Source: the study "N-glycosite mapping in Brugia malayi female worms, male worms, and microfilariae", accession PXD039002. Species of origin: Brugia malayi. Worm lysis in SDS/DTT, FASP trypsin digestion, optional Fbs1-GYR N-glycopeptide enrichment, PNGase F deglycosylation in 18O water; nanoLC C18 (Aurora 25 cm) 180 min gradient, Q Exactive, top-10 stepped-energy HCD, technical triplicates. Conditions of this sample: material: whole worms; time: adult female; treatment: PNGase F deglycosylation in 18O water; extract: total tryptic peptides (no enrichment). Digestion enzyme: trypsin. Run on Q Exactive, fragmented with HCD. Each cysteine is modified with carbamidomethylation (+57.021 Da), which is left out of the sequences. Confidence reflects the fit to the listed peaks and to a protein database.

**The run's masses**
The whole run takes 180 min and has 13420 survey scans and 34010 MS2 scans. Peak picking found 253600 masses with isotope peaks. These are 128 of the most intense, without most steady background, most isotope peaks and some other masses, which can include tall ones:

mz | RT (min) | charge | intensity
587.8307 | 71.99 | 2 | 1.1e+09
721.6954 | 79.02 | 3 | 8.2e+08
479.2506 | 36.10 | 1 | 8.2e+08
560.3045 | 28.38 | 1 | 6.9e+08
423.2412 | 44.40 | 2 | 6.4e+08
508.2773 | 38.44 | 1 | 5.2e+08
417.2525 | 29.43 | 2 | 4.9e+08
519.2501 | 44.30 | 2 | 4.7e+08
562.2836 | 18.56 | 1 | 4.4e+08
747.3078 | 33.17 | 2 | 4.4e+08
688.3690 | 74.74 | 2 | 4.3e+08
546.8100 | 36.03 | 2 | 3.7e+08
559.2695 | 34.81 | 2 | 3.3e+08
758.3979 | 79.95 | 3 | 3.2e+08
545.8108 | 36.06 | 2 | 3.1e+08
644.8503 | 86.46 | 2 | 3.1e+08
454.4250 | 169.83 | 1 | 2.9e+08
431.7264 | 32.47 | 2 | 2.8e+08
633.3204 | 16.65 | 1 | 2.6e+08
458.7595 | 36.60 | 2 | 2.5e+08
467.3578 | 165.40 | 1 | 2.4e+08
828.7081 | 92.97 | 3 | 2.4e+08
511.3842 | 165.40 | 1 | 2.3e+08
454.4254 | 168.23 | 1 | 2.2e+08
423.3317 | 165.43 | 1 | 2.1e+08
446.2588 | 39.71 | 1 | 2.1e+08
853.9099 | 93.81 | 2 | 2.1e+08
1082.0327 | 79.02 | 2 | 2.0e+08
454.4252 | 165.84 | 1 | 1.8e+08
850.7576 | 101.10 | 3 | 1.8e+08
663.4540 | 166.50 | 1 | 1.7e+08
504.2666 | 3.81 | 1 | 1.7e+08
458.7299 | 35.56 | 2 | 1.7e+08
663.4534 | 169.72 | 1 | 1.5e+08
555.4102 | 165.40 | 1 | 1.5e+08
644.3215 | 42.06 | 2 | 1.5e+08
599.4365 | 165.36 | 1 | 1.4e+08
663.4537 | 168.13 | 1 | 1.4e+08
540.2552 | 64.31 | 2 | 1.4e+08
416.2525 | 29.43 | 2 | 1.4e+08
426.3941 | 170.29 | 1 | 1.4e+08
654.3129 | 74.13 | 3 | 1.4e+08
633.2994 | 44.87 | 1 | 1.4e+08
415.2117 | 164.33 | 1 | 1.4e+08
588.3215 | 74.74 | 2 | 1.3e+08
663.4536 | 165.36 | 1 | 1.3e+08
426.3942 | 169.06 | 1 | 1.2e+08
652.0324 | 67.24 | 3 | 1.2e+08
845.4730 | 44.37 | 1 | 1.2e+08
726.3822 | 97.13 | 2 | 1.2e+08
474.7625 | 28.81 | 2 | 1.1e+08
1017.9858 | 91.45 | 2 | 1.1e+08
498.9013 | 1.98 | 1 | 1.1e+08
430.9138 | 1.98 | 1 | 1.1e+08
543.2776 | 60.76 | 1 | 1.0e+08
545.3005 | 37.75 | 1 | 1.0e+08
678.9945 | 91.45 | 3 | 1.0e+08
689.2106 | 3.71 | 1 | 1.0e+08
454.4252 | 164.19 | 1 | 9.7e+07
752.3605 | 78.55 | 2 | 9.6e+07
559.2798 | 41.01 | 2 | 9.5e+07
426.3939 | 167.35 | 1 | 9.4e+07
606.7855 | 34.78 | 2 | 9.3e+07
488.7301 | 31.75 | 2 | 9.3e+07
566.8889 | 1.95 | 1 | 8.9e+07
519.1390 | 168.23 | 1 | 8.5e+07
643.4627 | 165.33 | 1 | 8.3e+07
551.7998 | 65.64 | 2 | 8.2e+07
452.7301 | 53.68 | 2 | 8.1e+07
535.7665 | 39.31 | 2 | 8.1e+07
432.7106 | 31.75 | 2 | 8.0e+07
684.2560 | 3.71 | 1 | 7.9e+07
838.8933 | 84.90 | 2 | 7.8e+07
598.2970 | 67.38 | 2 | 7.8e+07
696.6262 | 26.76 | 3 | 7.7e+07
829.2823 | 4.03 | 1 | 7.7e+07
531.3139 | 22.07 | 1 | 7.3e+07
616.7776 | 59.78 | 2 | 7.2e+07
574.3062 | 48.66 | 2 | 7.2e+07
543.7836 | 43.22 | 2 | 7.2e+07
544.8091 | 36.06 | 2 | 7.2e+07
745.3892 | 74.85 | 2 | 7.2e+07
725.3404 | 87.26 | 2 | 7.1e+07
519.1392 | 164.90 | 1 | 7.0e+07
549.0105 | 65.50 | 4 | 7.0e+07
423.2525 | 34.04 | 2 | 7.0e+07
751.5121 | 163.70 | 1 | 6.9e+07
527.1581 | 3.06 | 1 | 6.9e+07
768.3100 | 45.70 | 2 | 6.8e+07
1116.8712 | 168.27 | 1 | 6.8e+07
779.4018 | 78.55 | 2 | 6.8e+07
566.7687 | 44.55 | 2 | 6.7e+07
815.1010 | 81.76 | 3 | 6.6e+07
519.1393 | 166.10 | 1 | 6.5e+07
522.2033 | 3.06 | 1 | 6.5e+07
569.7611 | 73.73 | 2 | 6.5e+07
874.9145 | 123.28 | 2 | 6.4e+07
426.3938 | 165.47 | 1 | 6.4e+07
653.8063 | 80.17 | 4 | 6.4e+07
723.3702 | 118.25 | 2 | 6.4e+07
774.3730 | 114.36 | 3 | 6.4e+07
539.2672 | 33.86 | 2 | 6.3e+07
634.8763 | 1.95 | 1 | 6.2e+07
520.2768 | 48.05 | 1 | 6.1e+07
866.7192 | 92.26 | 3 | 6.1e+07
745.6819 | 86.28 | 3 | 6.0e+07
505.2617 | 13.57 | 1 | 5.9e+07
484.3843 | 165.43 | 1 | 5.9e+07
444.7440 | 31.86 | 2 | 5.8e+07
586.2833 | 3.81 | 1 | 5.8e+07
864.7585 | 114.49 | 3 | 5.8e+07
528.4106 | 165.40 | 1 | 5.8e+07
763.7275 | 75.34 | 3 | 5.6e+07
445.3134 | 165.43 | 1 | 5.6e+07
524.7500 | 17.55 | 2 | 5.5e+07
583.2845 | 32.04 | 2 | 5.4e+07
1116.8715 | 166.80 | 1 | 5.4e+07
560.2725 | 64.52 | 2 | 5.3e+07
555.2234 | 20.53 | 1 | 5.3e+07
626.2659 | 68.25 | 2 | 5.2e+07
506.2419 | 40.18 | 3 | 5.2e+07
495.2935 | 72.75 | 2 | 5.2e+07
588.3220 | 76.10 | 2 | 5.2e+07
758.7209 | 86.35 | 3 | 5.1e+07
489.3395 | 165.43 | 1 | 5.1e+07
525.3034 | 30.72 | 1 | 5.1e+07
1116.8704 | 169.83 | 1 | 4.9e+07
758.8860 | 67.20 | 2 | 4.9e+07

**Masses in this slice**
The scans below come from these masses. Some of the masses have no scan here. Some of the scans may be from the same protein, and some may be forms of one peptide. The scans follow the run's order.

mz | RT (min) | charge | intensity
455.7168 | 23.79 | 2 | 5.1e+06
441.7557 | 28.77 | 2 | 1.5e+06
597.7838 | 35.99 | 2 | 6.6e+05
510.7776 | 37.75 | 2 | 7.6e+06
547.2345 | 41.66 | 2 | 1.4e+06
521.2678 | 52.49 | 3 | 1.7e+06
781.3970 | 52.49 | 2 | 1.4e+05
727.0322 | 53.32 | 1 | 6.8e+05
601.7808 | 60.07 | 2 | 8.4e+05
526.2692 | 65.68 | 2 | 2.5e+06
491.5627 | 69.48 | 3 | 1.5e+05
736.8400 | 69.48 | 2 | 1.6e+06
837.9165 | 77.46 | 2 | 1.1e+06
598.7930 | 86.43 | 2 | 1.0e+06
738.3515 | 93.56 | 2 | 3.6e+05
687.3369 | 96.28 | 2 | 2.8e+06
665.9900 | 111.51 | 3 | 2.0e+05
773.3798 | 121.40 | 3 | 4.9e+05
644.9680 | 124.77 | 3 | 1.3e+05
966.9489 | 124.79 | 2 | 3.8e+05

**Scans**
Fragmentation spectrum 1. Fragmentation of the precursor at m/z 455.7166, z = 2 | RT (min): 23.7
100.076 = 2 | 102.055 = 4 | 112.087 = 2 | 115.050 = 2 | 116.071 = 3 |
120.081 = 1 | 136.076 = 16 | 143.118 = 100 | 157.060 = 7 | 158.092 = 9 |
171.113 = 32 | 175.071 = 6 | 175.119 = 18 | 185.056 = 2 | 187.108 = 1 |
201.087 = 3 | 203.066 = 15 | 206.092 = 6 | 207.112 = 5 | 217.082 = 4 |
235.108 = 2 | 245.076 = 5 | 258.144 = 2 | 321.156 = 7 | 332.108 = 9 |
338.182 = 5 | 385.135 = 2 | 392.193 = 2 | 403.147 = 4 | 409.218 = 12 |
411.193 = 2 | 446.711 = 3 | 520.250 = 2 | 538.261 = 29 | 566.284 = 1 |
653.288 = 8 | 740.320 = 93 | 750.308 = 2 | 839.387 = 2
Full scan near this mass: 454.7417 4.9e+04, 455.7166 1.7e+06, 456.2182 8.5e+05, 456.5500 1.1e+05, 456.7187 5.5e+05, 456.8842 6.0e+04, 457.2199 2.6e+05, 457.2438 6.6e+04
Proposed peptides: {"AVSDEAYR": "99%"}
From: BMA-UNC-54 (bma-unc-54.2, A0A0K0JD94)
Fragment annotation: a2 at 143.118, y6 at 740.320, b2 at 171.113, y4 at 538.261, y1 at 175.119, immonium Y at 136.076, SD internal at 203.066, y3 at 409.218, SDE internal at 332.108, y1-17 at 158.092, y5 at 653.288, y2-17 at 321.156, SD-28 internal at 175.071, DE internal at 245.076, y2 at 338.182, AY-28 internal at 207.112, SDEA internal at 403.147, immonium E at 102.055, DE-28 internal at 217.082, p-18^2 at 446.711, EA internal at 201.087, immonium R-17 at 112.087, y7-18^2 at 411.193, AY internal at 235.108, y3-17 at 392.193, y7 at 839.387, b3 at 258.144, y4-18 at 520.250, SD-18 internal at 185.056, VS internal at 187.108

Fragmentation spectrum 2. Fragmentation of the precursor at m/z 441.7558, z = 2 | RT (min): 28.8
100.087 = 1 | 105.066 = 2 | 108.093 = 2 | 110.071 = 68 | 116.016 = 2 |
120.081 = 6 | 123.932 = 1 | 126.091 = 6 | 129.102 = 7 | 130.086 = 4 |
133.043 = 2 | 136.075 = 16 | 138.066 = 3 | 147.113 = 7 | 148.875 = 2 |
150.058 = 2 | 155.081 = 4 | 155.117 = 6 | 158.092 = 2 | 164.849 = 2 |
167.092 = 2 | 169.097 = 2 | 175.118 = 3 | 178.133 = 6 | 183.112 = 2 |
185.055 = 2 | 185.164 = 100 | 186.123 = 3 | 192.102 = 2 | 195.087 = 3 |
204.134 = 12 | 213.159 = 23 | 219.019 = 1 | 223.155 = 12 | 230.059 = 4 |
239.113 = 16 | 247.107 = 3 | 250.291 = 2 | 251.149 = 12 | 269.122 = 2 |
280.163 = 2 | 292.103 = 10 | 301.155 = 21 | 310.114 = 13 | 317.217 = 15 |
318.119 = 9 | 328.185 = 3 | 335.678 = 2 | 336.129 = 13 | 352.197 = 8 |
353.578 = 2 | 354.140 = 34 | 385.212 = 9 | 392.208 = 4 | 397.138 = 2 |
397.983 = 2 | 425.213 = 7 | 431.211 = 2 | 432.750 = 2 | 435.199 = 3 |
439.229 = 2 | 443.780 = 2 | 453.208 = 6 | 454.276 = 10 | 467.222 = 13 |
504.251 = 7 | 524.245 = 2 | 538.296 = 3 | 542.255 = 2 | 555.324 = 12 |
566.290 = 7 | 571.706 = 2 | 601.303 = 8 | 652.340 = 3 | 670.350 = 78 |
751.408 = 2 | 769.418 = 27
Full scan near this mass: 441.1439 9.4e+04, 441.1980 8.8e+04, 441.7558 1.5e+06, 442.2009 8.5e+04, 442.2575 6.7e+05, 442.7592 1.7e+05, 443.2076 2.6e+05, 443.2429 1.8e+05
Proposed peptides: {"LVDTHLGK": "99%"}
From: BMA-UNC-54 (bma-unc-54.2, A0A0K0JD94)
Fragment annotation: a2 at 185.164, y6 at 670.350, immonium H at 110.071, DTH internal at 354.140, y7 at 769.418, b2 at 213.159, TH internal at 239.113, y3 at 317.217, DTH-18 internal at 336.129, DTHL internal at 467.222, y5 at 555.324, HL-28 internal at 223.155, HL internal at 251.149, y2 at 204.134, y4 at 454.276, y7^2 at 385.212, THL internal at 352.197, y1 at 147.113, b5 at 566.290, y1-18 at 129.102, VDTH internal at 453.208, y1-17 at 130.086, y6-18 at 652.340, b3 at 328.185, y5-17 at 538.296, y2-18 at 186.123, y6^2 at 335.678, p-18^2 at 432.750, y7-18 at 751.408

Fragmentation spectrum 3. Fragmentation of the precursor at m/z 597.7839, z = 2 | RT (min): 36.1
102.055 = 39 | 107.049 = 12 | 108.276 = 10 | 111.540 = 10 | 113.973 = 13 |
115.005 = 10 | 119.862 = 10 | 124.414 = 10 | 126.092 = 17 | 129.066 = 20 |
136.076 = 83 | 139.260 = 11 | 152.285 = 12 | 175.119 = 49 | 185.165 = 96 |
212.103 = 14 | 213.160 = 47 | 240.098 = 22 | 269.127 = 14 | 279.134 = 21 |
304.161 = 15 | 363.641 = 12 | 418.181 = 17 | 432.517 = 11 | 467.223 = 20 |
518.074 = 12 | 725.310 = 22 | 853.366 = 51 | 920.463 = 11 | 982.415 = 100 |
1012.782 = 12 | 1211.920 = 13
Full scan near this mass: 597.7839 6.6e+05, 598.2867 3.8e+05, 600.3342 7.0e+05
Proposed peptides: {"VLEQEEYER": "99%"}
From: BMA-UNC-54 (bma-unc-54.2, A0A0K0JD94)
Fragment annotation: y7 at 982.415, a2 at 185.165, immonium Y at 136.076, y6 at 853.366, y1 at 175.119, b2 at 213.160, immonium E at 102.055, y5 at 725.310, y3 at 467.223, y6-18^2 at 418.181, y2 at 304.161

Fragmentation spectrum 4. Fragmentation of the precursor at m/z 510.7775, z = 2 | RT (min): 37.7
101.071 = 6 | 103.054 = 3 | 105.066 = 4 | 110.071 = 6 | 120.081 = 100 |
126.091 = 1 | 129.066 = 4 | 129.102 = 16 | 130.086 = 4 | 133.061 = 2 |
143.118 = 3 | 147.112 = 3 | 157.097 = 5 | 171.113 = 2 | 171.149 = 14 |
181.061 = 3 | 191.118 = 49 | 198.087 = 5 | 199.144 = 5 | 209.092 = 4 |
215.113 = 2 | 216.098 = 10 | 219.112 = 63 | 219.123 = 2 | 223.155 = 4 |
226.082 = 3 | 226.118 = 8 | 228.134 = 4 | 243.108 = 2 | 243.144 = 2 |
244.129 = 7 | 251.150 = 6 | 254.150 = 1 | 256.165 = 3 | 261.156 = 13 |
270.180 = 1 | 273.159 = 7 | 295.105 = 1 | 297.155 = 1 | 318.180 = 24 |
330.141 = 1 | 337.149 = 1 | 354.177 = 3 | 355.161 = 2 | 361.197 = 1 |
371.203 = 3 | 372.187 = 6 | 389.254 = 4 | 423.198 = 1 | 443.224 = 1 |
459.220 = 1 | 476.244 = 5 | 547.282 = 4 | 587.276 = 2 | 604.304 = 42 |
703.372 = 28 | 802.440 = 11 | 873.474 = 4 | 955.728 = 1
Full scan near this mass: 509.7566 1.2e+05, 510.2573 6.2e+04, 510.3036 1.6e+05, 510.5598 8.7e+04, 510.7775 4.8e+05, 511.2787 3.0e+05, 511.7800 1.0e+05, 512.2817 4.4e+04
Proposed peptides: {"FAVVGASQNK": "99%"}
From: BMA-UNC-54 (bma-unc-54.2, A0A0K0JD94)
Fragment annotation: immonium F at 120.081, b2 at 219.112, a2 at 191.118, y6 at 604.304, y7 at 703.372, b3 at 318.180, y1-18 at 129.102, VV-28 internal at 171.149, y2 at 261.156, y8 at 802.440, SQ internal at 216.098, y2-17 at 244.129, y3-17 at 372.187, immonium Q at 101.071, VV internal at 199.144, VG internal at 157.097, y4 at 476.244, SQ-18 internal at 198.087, y9 at 873.474, y5 at 547.282, GA internal at 129.066, y1-17 at 130.086, VGA internal at 228.134, VVG internal at 256.165, y3-18 at 371.203, y1 at 147.112, AV-28 internal at 143.118, y6-17 at 587.276, AV internal at 171.113, y2-18 at 243.144, QN internal at 243.108, QN-28 internal at 215.113, SQN internal at 330.141, AVV internal at 270.180, y4-17 at 459.220

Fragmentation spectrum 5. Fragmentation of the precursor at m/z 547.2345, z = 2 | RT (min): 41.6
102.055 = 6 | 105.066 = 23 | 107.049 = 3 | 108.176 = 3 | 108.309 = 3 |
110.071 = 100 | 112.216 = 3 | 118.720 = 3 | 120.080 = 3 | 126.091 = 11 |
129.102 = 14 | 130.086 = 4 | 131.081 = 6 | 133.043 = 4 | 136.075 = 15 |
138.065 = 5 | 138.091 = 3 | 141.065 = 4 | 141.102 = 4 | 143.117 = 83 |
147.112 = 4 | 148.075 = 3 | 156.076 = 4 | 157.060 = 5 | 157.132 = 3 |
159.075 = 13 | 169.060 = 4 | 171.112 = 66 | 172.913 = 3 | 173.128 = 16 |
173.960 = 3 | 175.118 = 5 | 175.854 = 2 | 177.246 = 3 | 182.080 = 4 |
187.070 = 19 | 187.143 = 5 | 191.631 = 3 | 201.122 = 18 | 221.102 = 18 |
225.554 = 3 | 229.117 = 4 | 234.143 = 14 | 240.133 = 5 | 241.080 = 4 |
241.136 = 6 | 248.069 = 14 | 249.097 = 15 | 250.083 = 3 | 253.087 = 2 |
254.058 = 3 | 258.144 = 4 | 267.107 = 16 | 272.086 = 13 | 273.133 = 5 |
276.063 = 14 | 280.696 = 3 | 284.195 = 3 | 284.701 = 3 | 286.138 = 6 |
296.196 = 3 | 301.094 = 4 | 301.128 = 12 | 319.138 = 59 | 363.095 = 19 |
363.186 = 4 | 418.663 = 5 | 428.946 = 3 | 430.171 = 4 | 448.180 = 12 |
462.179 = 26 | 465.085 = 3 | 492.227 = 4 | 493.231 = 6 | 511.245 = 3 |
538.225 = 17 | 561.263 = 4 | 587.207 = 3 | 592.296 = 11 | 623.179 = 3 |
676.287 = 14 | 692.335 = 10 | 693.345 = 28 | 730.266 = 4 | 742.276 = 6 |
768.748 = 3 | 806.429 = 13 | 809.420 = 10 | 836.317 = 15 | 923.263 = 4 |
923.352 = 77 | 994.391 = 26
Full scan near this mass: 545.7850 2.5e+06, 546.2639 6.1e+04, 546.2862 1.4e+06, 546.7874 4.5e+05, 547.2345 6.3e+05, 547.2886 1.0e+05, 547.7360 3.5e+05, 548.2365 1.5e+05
Proposed peptides: {"VASCDIEHY": "99%"}
From: BMA-UNC-54 (bma-unc-54.2, A0A0K0JD94)
Fragment annotation: immonium H at 110.071, a2 at 143.117, y7 at 923.352, b2 at 171.112, y2 at 319.138, y8 at 994.391, y7^2 at 462.179, SCD internal at 363.095, DI-28 internal at 201.122, p-18^2 at 538.225, EH internal at 267.107, immonium Y at 136.075, EH-18 internal at 249.097, y6 at 836.317, SC internal at 248.069, CD internal at 276.063, y5 at 676.287, AS internal at 159.075, y3 at 448.180, y2-18 at 301.128, immonium E at 102.055, AS-28 internal at 131.081, b3-18 at 240.133, y6^2 at 418.663, b3 at 258.144, y1 at 182.080, DI internal at 229.117, immonium C(cam) at 133.043, AS-18 internal at 141.065, y4 at 561.263, y3-18 at 430.171

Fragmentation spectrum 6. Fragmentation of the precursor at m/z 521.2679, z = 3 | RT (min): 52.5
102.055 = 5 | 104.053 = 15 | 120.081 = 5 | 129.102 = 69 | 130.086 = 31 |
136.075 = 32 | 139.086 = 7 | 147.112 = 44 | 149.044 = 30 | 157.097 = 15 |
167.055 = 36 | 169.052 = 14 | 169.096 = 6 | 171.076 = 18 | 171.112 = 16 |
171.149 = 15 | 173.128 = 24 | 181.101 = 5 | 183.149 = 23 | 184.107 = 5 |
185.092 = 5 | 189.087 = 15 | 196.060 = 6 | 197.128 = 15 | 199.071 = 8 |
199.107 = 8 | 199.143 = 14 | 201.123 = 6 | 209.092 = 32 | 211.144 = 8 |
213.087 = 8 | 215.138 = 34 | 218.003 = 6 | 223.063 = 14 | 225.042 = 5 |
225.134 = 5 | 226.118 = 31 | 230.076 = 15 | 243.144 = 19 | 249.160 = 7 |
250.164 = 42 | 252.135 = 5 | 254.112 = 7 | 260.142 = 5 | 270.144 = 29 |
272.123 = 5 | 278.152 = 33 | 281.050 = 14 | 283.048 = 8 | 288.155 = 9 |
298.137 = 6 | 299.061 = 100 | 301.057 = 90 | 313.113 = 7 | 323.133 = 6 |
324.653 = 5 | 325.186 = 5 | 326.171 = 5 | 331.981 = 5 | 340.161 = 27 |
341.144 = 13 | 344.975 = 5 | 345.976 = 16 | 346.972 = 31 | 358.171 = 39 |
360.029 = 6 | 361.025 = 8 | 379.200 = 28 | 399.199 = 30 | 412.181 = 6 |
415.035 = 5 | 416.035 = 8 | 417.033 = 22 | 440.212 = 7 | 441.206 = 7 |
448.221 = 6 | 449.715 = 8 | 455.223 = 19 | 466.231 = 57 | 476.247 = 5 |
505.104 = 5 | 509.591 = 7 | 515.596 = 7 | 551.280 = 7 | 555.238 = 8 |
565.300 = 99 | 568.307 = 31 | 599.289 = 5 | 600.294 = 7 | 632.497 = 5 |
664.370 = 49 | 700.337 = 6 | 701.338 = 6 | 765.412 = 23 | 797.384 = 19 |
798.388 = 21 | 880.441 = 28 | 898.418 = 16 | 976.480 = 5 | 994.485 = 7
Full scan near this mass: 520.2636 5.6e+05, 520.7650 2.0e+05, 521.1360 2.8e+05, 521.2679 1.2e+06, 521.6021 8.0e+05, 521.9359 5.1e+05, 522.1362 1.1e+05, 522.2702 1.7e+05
Proposed peptides: {"NKDPLNDTVVSTMK": "99%"}
From: BMA-UNC-54 (bma-unc-54.2, A0A0K0JD94)
Fragment annotation: y5 at 565.300, y1-18 at 129.102, y4 at 466.231, y6 at 664.370, y1 at 147.112, b3 at 358.171, y2 at 278.152, b2-17 at 226.118, y1-17 at 130.086, b5 at 568.307, VST-18 internal at 270.144, y8 at 880.441, y3 at 379.200, b3-18 at 340.161, TV-28 internal at 173.128, y7 at 765.412, PL-28 internal at 183.149, b2 at 243.144, b7 at 797.384, b4 at 455.223, b3-17^2 at 171.076, b8 at 898.418, immonium M at 104.053, ST internal at 189.087, ND internal at 230.076, VV-28 internal at 171.149, VV internal at 199.143, b3-17 at 341.144, VST internal at 288.155, PL internal at 211.144, DP internal at 213.087, b8^2 at 449.715, DPLN internal at 440.212, b8-17^2 at 441.206, b5-17 at 551.280, y9 at 994.485, p-17^3 at 515.596, TV internal at 201.123, y4-18 at 448.221, y9-18 at 976.480, PLN internal at 325.186, y2-18 at 260.142, y3-18^2 at 181.101, DPL internal at 326.171, DP-28 internal at 185.092, b2-18 at 225.134

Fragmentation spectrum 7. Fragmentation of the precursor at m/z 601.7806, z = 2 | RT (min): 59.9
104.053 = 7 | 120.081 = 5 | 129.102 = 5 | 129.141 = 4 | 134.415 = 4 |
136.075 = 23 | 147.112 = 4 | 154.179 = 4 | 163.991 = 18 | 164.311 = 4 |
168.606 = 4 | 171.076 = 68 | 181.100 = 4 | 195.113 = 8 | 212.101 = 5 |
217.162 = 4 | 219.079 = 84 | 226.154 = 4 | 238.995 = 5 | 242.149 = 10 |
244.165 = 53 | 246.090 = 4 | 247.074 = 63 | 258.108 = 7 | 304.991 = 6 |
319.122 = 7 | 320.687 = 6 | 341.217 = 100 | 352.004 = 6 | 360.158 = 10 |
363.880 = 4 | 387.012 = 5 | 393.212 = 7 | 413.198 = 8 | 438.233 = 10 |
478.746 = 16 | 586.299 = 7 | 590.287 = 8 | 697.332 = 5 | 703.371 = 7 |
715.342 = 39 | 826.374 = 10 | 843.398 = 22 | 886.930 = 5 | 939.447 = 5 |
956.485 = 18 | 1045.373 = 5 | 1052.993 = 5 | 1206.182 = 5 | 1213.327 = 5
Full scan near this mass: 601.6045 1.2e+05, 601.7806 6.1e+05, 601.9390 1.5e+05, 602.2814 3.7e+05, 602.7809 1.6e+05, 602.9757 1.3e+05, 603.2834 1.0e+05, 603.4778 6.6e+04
Proposed peptides: {"DMLQEMNPPK": "99%"}
From: BMA-UNC-54 (bma-unc-54.2, A0A0K0JD94)
Fragment annotation: y3 at 341.217, a2 at 219.079, b2 at 247.074, y2 at 244.165, y6 at 715.342, y7 at 843.398, y8 at 956.485, y8^2 at 478.746, LQ internal at 242.149, y7-17 at 826.374, b3 at 360.158, y4-17 at 438.233, PP internal at 195.113, y7-18^2 at 413.198, QE internal at 258.108, y5 at 586.299, immonium M at 104.053, NP internal at 212.101, y6-18 at 697.332, y1-18 at 129.102, y2-18 at 226.154, MN internal at 246.090, y1 at 147.112

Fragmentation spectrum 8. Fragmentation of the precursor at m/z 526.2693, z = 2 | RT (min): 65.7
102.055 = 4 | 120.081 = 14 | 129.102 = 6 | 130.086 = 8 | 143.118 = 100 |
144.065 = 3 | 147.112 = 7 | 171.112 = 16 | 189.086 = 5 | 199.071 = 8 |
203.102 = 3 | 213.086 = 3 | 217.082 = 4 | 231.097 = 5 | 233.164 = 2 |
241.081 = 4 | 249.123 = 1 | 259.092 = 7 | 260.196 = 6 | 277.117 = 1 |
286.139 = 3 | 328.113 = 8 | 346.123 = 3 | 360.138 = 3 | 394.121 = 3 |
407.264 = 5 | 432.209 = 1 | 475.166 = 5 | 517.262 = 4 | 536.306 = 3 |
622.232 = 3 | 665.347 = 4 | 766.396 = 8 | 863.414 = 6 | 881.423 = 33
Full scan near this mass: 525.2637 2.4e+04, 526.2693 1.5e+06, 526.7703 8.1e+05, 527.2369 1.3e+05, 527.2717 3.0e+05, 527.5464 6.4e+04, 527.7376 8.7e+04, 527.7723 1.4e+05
Proposed peptides: {"GIDTEEFLK": "99%"}
From: BMA-UNC-54 (bma-unc-54.2, A0A0K0JD94)
Fragment annotation: a2 at 143.118, y7 at 881.423, b2 at 171.112, immonium F at 120.081, DT-18 internal at 199.071, DTE-18 internal at 328.113, y6 at 766.396, y1-17 at 130.086, y1 at 147.112, EE internal at 259.092, y7-18 at 863.414, y1-18 at 129.102, y2 at 260.196, TE internal at 231.097, DTEE internal at 475.166, DT-28 internal at 189.086, y3 at 407.264, p-18^2 at 517.262, DT internal at 217.082, immonium E at 102.055, EE-18 internal at 241.081, y5 at 665.347, b3 at 286.139, y4 at 536.306, TEE internal at 360.138, DTE internal at 346.123, TE-18 internal at 213.086, TE-28 internal at 203.102, EF internal at 277.117, EF-28 internal at 249.123, y7-18^2 at 432.209

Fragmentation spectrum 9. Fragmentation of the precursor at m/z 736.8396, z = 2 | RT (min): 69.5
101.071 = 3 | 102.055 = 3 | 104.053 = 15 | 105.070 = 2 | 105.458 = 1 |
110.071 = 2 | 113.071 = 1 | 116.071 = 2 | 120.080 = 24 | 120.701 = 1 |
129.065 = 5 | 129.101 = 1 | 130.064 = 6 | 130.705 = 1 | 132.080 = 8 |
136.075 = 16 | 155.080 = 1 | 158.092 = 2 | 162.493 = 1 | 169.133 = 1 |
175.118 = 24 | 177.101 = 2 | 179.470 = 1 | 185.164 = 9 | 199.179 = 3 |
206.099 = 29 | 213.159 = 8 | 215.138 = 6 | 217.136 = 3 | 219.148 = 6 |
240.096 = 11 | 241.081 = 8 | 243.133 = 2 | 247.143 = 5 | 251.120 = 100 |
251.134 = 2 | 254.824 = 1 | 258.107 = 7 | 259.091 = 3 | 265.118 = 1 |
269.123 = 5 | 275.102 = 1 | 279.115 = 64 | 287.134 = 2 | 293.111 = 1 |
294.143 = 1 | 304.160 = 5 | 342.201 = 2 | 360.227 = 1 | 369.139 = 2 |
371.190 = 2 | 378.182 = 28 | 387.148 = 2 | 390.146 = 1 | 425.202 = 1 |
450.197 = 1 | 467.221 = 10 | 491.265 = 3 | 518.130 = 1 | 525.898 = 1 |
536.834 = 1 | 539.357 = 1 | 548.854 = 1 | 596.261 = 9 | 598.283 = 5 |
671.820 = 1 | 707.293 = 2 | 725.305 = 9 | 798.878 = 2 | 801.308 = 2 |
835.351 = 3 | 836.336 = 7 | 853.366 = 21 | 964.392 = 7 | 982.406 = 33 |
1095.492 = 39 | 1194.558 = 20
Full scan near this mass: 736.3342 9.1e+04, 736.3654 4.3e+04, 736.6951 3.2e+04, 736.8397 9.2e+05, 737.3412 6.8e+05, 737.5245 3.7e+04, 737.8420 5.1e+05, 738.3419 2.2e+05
Compared with scan 3, the neutral mass is about 278.11 Da heavier. Shared peaks include that scan's y1, y2, y3, y5, y6 and y7. Moved by the same mass: that scan's b2 to 491.265 (b4 here).
Proposed peptides: {"MFVLEQEEYER": "99%"}
From: BMA-UNC-54 (bma-unc-54.2, A0A0K0JD94)
Fragment annotation: a2 at 251.120, b2 at 279.115, y8 at 1095.492, y7 at 982.406, b3 at 378.182, immonium F at 120.080, y1 at 175.118, y6 at 853.366, y9 at 1194.558, immonium Y at 136.075, immonium M at 104.053, EQ-18 internal at 240.096, y3 at 467.221, VL-28 internal at 185.164, y4 at 596.261, y5 at 725.305, EE-18 internal at 241.081, VL internal at 213.159, EQ internal at 258.107, y6-17 at 836.336, y7-18 at 964.392, FV-28 internal at 219.148, LE-28 internal at 215.138, FV internal at 247.143, y2 at 304.160, immonium E at 102.055, immonium Q at 101.071, b4 at 491.265, y6-18 at 835.351, EE internal at 259.091, EQE-18 internal at 369.139, LE internal at 243.133, y1-17 at 158.092, y5-18 at 707.293, VLE internal at 342.201, LEQ internal at 371.190, EQE internal at 387.148, y2-17 at 287.134, y3-17 at 450.197, EY internal at 293.111, EY-28 internal at 265.118, EY-18 internal at 275.102, FVL internal at 360.227

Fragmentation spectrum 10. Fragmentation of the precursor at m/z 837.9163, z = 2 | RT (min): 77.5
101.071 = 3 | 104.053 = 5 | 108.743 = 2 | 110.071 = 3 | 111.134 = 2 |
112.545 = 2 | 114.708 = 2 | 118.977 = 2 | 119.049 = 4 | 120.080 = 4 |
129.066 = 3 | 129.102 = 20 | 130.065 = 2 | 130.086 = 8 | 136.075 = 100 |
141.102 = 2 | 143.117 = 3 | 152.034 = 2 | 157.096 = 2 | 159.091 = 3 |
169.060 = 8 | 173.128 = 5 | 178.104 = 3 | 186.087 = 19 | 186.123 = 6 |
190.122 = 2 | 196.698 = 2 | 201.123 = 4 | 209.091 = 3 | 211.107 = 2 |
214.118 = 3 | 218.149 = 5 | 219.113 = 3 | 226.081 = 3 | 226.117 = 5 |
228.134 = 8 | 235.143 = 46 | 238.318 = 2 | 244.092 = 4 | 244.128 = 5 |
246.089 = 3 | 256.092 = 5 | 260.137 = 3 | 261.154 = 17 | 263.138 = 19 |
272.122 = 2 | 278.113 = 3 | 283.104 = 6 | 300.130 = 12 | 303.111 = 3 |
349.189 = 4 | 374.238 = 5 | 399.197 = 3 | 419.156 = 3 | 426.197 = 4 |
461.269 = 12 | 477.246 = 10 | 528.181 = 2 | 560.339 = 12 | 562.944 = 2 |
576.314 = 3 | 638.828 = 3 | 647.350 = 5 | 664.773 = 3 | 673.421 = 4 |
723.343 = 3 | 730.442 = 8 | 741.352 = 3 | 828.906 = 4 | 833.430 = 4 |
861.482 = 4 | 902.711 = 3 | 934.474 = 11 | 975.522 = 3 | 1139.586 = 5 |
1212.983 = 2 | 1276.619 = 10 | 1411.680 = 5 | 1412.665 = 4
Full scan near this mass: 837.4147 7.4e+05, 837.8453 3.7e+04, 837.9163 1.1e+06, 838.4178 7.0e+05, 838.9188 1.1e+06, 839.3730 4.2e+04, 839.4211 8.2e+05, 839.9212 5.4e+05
Proposed peptides: {"GQNVDQVTWAVGAMAK": "99%"}
From: BMA-UNC-54 (bma-unc-54.2, A0A0K0JD94)
Fragment annotation: y1-18 at 129.102, b2 at 186.087, b3 at 300.130, y9 at 934.474, y5 at 477.246, y12 at 1276.619, b2-17 at 169.060, y1-17 at 130.086, AVG internal at 228.134, b3-17 at 283.104, y2 at 218.149, y7 at 647.350, immonium M at 104.053, p-18^2 at 828.906, y8 at 833.430, y2-17 at 201.123, y3 at 349.189, immonium W at 159.091, immonium Q at 101.071, b4 at 399.197, b7 at 741.352, y6 at 576.314, b7-18 at 723.343

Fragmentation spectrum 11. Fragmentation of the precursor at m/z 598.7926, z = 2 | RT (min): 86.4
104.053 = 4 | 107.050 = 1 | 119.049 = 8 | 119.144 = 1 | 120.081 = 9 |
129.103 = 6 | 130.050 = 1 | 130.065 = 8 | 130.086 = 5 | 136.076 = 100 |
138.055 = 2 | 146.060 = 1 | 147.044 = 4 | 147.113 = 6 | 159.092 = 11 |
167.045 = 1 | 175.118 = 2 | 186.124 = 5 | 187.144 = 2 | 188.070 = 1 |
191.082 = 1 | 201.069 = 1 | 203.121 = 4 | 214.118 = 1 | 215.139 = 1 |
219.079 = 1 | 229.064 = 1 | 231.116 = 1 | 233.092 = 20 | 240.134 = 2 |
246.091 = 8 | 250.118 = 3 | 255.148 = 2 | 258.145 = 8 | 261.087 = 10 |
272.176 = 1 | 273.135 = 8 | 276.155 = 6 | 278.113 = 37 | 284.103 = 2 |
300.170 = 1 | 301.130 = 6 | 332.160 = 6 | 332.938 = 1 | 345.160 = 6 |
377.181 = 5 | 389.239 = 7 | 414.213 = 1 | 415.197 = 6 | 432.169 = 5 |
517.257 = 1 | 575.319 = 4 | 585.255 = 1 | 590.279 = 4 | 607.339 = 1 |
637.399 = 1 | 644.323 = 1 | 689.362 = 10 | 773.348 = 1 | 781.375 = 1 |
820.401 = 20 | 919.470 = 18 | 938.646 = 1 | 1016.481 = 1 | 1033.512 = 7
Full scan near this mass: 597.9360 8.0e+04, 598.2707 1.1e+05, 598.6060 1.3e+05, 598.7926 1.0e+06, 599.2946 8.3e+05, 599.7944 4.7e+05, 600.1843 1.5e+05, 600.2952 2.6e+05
Proposed peptides: {"YNVMNWLEK": "99%"}
From: BMA-UNC-54 (bma-unc-54.2, A0A0K0JD94)
Fragment annotation: immonium Y at 136.076, b2 at 278.113, y6 at 820.401, y7 at 919.470, immonium W at 159.092, y5 at 689.362, b2-17 at 261.087, MN internal at 246.091, NW-28 internal at 273.135, y2-18 at 258.145, y8 at 1033.512, y3 at 389.239, y1 at 147.113, NW internal at 301.130, y1-18 at 129.103, y2 at 276.155, NVM internal at 345.160, y1-17 at 130.086, MNW internal at 432.169, NV-28 internal at 186.124, b3 at 377.181, immonium M at 104.053, y4 at 575.319, p-17^2 at 590.279, VM-28 internal at 203.121, a2 at 250.118, WL-28 internal at 272.176, NV internal at 214.118, VM internal at 231.116, WL internal at 300.170, y8^2 at 517.257, NWL internal at 414.213, y8-17 at 1016.481

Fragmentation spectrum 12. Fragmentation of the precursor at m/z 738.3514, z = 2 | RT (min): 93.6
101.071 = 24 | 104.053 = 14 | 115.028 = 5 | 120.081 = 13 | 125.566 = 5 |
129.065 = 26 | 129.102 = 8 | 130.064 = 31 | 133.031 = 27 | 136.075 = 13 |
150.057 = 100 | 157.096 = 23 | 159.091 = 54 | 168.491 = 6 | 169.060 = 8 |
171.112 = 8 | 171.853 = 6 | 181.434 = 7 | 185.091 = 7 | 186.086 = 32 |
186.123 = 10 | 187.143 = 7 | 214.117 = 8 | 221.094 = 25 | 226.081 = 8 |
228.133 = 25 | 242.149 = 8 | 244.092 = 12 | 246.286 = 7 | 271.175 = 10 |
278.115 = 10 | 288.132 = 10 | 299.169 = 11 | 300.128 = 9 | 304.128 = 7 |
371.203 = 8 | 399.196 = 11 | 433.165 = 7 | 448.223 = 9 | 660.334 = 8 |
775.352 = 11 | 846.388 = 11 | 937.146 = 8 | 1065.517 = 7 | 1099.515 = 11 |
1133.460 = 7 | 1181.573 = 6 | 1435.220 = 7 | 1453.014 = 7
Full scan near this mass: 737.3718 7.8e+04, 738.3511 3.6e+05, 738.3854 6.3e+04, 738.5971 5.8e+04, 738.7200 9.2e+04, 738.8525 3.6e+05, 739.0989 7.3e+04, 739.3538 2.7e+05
Compared with scan 10, the neutral mass is about 199.13 Da lighter. The peaks in common include that scan's b2, b3 and b4. Shifted by that mass: that scan's y3 to 150.057 (y1 here), y5 to 278.115 (y3 here), y7 to 448.223 (y5 here).
Proposed peptides: {"GQNVDQVTWAVGAM": "99%"}
From: BMA-UNC-54 (bma-unc-54.2, A0A0K0JD94)
Fragment annotation: y1 at 150.057, immonium W at 159.091, b2 at 186.086, GA internal at 129.065, QV internal at 228.133, y2 at 221.094, immonium Q at 101.071, VG internal at 157.096, immonium M at 104.053, DQ internal at 244.092, b10 at 1099.515, b4 at 399.196, AVGA internal at 299.169, y3 at 278.115, NV-28 internal at 186.123, TW internal at 288.132, y5 at 448.223, b3 at 300.128, a4 at 371.203, b2-17 at 169.060, VG-28 internal at 129.102, NV internal at 214.117, AV internal at 171.112

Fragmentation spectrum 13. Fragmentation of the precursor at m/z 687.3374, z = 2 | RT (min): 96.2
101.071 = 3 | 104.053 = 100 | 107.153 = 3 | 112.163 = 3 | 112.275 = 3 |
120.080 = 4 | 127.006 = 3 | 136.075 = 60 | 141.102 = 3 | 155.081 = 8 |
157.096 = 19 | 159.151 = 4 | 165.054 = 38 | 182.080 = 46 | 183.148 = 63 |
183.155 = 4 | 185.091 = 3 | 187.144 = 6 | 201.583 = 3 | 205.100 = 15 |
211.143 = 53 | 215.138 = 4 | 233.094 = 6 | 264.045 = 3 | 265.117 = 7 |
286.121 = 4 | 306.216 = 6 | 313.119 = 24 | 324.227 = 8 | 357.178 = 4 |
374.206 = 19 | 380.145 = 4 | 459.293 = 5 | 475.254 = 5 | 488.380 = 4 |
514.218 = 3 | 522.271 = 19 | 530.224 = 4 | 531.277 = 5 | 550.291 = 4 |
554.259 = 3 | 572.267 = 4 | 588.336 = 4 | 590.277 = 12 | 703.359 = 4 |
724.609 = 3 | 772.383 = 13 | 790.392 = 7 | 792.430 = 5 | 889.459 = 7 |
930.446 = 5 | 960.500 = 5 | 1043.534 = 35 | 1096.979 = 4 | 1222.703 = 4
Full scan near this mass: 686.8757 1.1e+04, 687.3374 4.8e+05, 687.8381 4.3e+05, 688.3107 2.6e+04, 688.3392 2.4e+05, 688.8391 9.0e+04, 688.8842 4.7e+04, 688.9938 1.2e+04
Proposed peptides: {"LPIYTDSVATMY": "99%"}
From: BMA-UNC-54 (bma-unc-54.2, A0A0K0JD94)
Fragment annotation: immonium M at 104.053, a2 at 183.148, immonium Y at 136.075, b2 at 211.143, y1 at 182.080, b10-18 at 1043.534, y2 at 313.119, PIY internal at 374.206, TM-28 internal at 205.100, b7-18 at 772.383, PIYTD internal at 590.277, b3 at 324.227, b8 at 889.459, b7 at 790.392, YT internal at 265.117, TM internal at 233.094, b3-18 at 306.216, b9 at 960.500, PIYT internal at 475.254, YTD internal at 380.145, b6 at 703.359, b5 at 588.336

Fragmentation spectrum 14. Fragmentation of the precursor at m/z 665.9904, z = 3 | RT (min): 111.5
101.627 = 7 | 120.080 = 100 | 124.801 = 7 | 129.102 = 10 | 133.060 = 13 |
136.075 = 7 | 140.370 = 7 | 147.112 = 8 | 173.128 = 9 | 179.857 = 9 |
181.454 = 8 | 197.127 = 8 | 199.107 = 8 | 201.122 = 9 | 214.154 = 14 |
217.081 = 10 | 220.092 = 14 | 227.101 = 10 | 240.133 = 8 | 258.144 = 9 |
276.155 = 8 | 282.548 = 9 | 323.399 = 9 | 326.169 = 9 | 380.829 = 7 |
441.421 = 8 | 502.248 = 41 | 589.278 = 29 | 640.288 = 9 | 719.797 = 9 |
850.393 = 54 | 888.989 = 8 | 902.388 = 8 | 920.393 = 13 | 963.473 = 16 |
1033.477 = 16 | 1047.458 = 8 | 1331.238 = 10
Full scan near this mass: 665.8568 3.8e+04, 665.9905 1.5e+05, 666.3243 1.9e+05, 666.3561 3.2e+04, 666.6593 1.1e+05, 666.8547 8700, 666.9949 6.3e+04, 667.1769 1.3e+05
Proposed peptides: {"QLTDEAFDILNFSPEEK": "90%"}
From: BMA-UNC-54 (bma-unc-54.2, A0A0K0JD94)
Fragment annotation: immonium F at 120.080, y7 at 850.393, y4 at 502.248, y5 at 589.278, b9 at 1033.477, y8 at 963.473, a2 at 214.154, b8 at 920.393, TD internal at 217.081, y1-18 at 129.102, PE internal at 227.101, b6-18 at 640.288, b3-17 at 326.169, y2-18 at 258.144, b8-18 at 902.388, y2 at 276.155, y1 at 147.112, PE-28 internal at 199.107

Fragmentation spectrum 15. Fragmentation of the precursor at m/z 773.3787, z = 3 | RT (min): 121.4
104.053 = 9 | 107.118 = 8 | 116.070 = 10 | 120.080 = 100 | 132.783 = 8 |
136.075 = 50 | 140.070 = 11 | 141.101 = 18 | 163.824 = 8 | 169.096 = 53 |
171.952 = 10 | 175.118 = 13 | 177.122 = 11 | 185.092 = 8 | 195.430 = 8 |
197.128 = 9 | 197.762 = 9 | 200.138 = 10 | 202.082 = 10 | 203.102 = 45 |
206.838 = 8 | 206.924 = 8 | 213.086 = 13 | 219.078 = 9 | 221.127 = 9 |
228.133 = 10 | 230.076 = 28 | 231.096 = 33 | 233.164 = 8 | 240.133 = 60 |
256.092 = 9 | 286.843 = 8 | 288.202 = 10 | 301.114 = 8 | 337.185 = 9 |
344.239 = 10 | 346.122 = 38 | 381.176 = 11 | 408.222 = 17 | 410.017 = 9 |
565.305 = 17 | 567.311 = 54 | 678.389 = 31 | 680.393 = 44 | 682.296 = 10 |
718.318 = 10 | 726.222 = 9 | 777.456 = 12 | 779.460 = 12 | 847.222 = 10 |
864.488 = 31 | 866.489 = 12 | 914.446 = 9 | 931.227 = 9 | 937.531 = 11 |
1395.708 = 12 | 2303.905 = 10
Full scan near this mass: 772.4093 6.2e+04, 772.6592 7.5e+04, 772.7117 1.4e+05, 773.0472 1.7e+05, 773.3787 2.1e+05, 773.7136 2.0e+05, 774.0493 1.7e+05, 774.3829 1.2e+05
Proposed peptides: {"TEDMSNLTFLNDASVLYNLR picked at isotope +2": "90%"}
From: BMA-UNC-54 (bma-unc-54.2, A0A0K0JD94)
Fragment annotation: immonium F at 120.080, immonium Y at 136.075, a2 at 203.102, b3 at 346.122, b2 at 231.096, y7 at 864.488, y5 at 678.389, y4 at 565.305, y1 at 175.118, b2-18 at 213.086, y6 at 777.456, y2 at 288.202, immonium M at 104.053, NDA internal at 301.114

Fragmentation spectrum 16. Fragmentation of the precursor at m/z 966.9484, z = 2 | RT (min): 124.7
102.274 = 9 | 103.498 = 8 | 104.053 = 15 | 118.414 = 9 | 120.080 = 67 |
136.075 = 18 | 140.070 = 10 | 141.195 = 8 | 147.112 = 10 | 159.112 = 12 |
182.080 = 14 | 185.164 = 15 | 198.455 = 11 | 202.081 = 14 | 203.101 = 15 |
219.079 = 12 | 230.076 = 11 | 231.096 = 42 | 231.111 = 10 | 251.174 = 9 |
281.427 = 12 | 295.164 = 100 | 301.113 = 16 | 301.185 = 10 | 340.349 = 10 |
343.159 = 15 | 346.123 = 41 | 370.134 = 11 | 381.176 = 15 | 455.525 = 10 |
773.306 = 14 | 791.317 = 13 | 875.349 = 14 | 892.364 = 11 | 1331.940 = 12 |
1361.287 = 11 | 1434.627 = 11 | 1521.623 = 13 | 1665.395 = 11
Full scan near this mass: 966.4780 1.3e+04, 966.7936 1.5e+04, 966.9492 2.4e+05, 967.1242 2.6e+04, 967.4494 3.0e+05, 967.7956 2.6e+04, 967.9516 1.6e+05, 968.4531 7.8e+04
Proposed peptides: {"TEDMSNLTFLNDASVLY": "90%"}
From: BMA-UNC-54 (bma-unc-54.2, A0A0K0JD94)
Fragment annotation: y2 at 295.164, immonium F at 120.080, b2 at 231.096, b3 at 346.123, immonium Y at 136.075, NDA internal at 301.113, immonium M at 104.053, LND internal at 343.159, a2 at 203.101, y1 at 182.080, b7-18 at 773.306, SN internal at 202.081, b7 at 791.317, MS internal at 219.079, b8 at 892.364, ND internal at 230.076

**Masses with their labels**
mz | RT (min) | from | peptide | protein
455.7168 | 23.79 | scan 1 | AVSDEAYR | bma-unc-54.2
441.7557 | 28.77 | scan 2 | LVDTHLGK | bma-unc-54.2
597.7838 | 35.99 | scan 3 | VLEQEEYER | bma-unc-54.2
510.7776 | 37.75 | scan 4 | FAVVGASQNK | bma-unc-54.2
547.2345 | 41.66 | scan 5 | VASCDIEHY | bma-unc-54.2
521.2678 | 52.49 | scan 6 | NKDPLNDTVVSTMK | bma-unc-54.2
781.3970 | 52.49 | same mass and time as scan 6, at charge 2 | NKDPLNDTVVSTMK | bma-unc-54.2
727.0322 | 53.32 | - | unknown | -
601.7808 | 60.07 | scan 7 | DMLQEMNPPK | bma-unc-54.2
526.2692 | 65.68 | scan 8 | GIDTEEFLK | bma-unc-54.2
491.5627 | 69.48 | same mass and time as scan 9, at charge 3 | MFVLEQEEYER | bma-unc-54.2
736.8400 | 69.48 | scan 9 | MFVLEQEEYER | bma-unc-54.2
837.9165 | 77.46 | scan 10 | GQNVDQVTWAVGAMAK | bma-unc-54.2
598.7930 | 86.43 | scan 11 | YNVMNWLEK | bma-unc-54.2
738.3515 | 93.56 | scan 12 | GQNVDQVTWAVGAM | bma-unc-54.2
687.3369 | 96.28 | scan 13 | LPIYTDSVATMY | bma-unc-54.2
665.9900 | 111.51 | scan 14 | QLTDEAFDILNFSPEEK | bma-unc-54.2
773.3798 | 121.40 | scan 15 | TEDMSNLTFLNDASVLYNLR picked at isotope +2 | bma-unc-54.2
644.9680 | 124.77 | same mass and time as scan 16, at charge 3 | TEDMSNLTFLNDASVLY | bma-unc-54.2
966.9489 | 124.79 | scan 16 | TEDMSNLTFLNDASVLY | bma-unc-54.2

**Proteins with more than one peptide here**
- Scans 1, 2, 3, 4, 5, 6, 7, 8, 9, 10, 11, 12, 13, 14, 15 and 16: 16 peptides of BMA-UNC-54 (bma-unc-54.2, A0A0K0JD94). These scans cover residues 75-84, 88-107, 132-143, 157-164, 196-205, 256-264, 328-344, 387-395, 412-427, 492-502, 551-558 and 588-610 of its 1957 residues.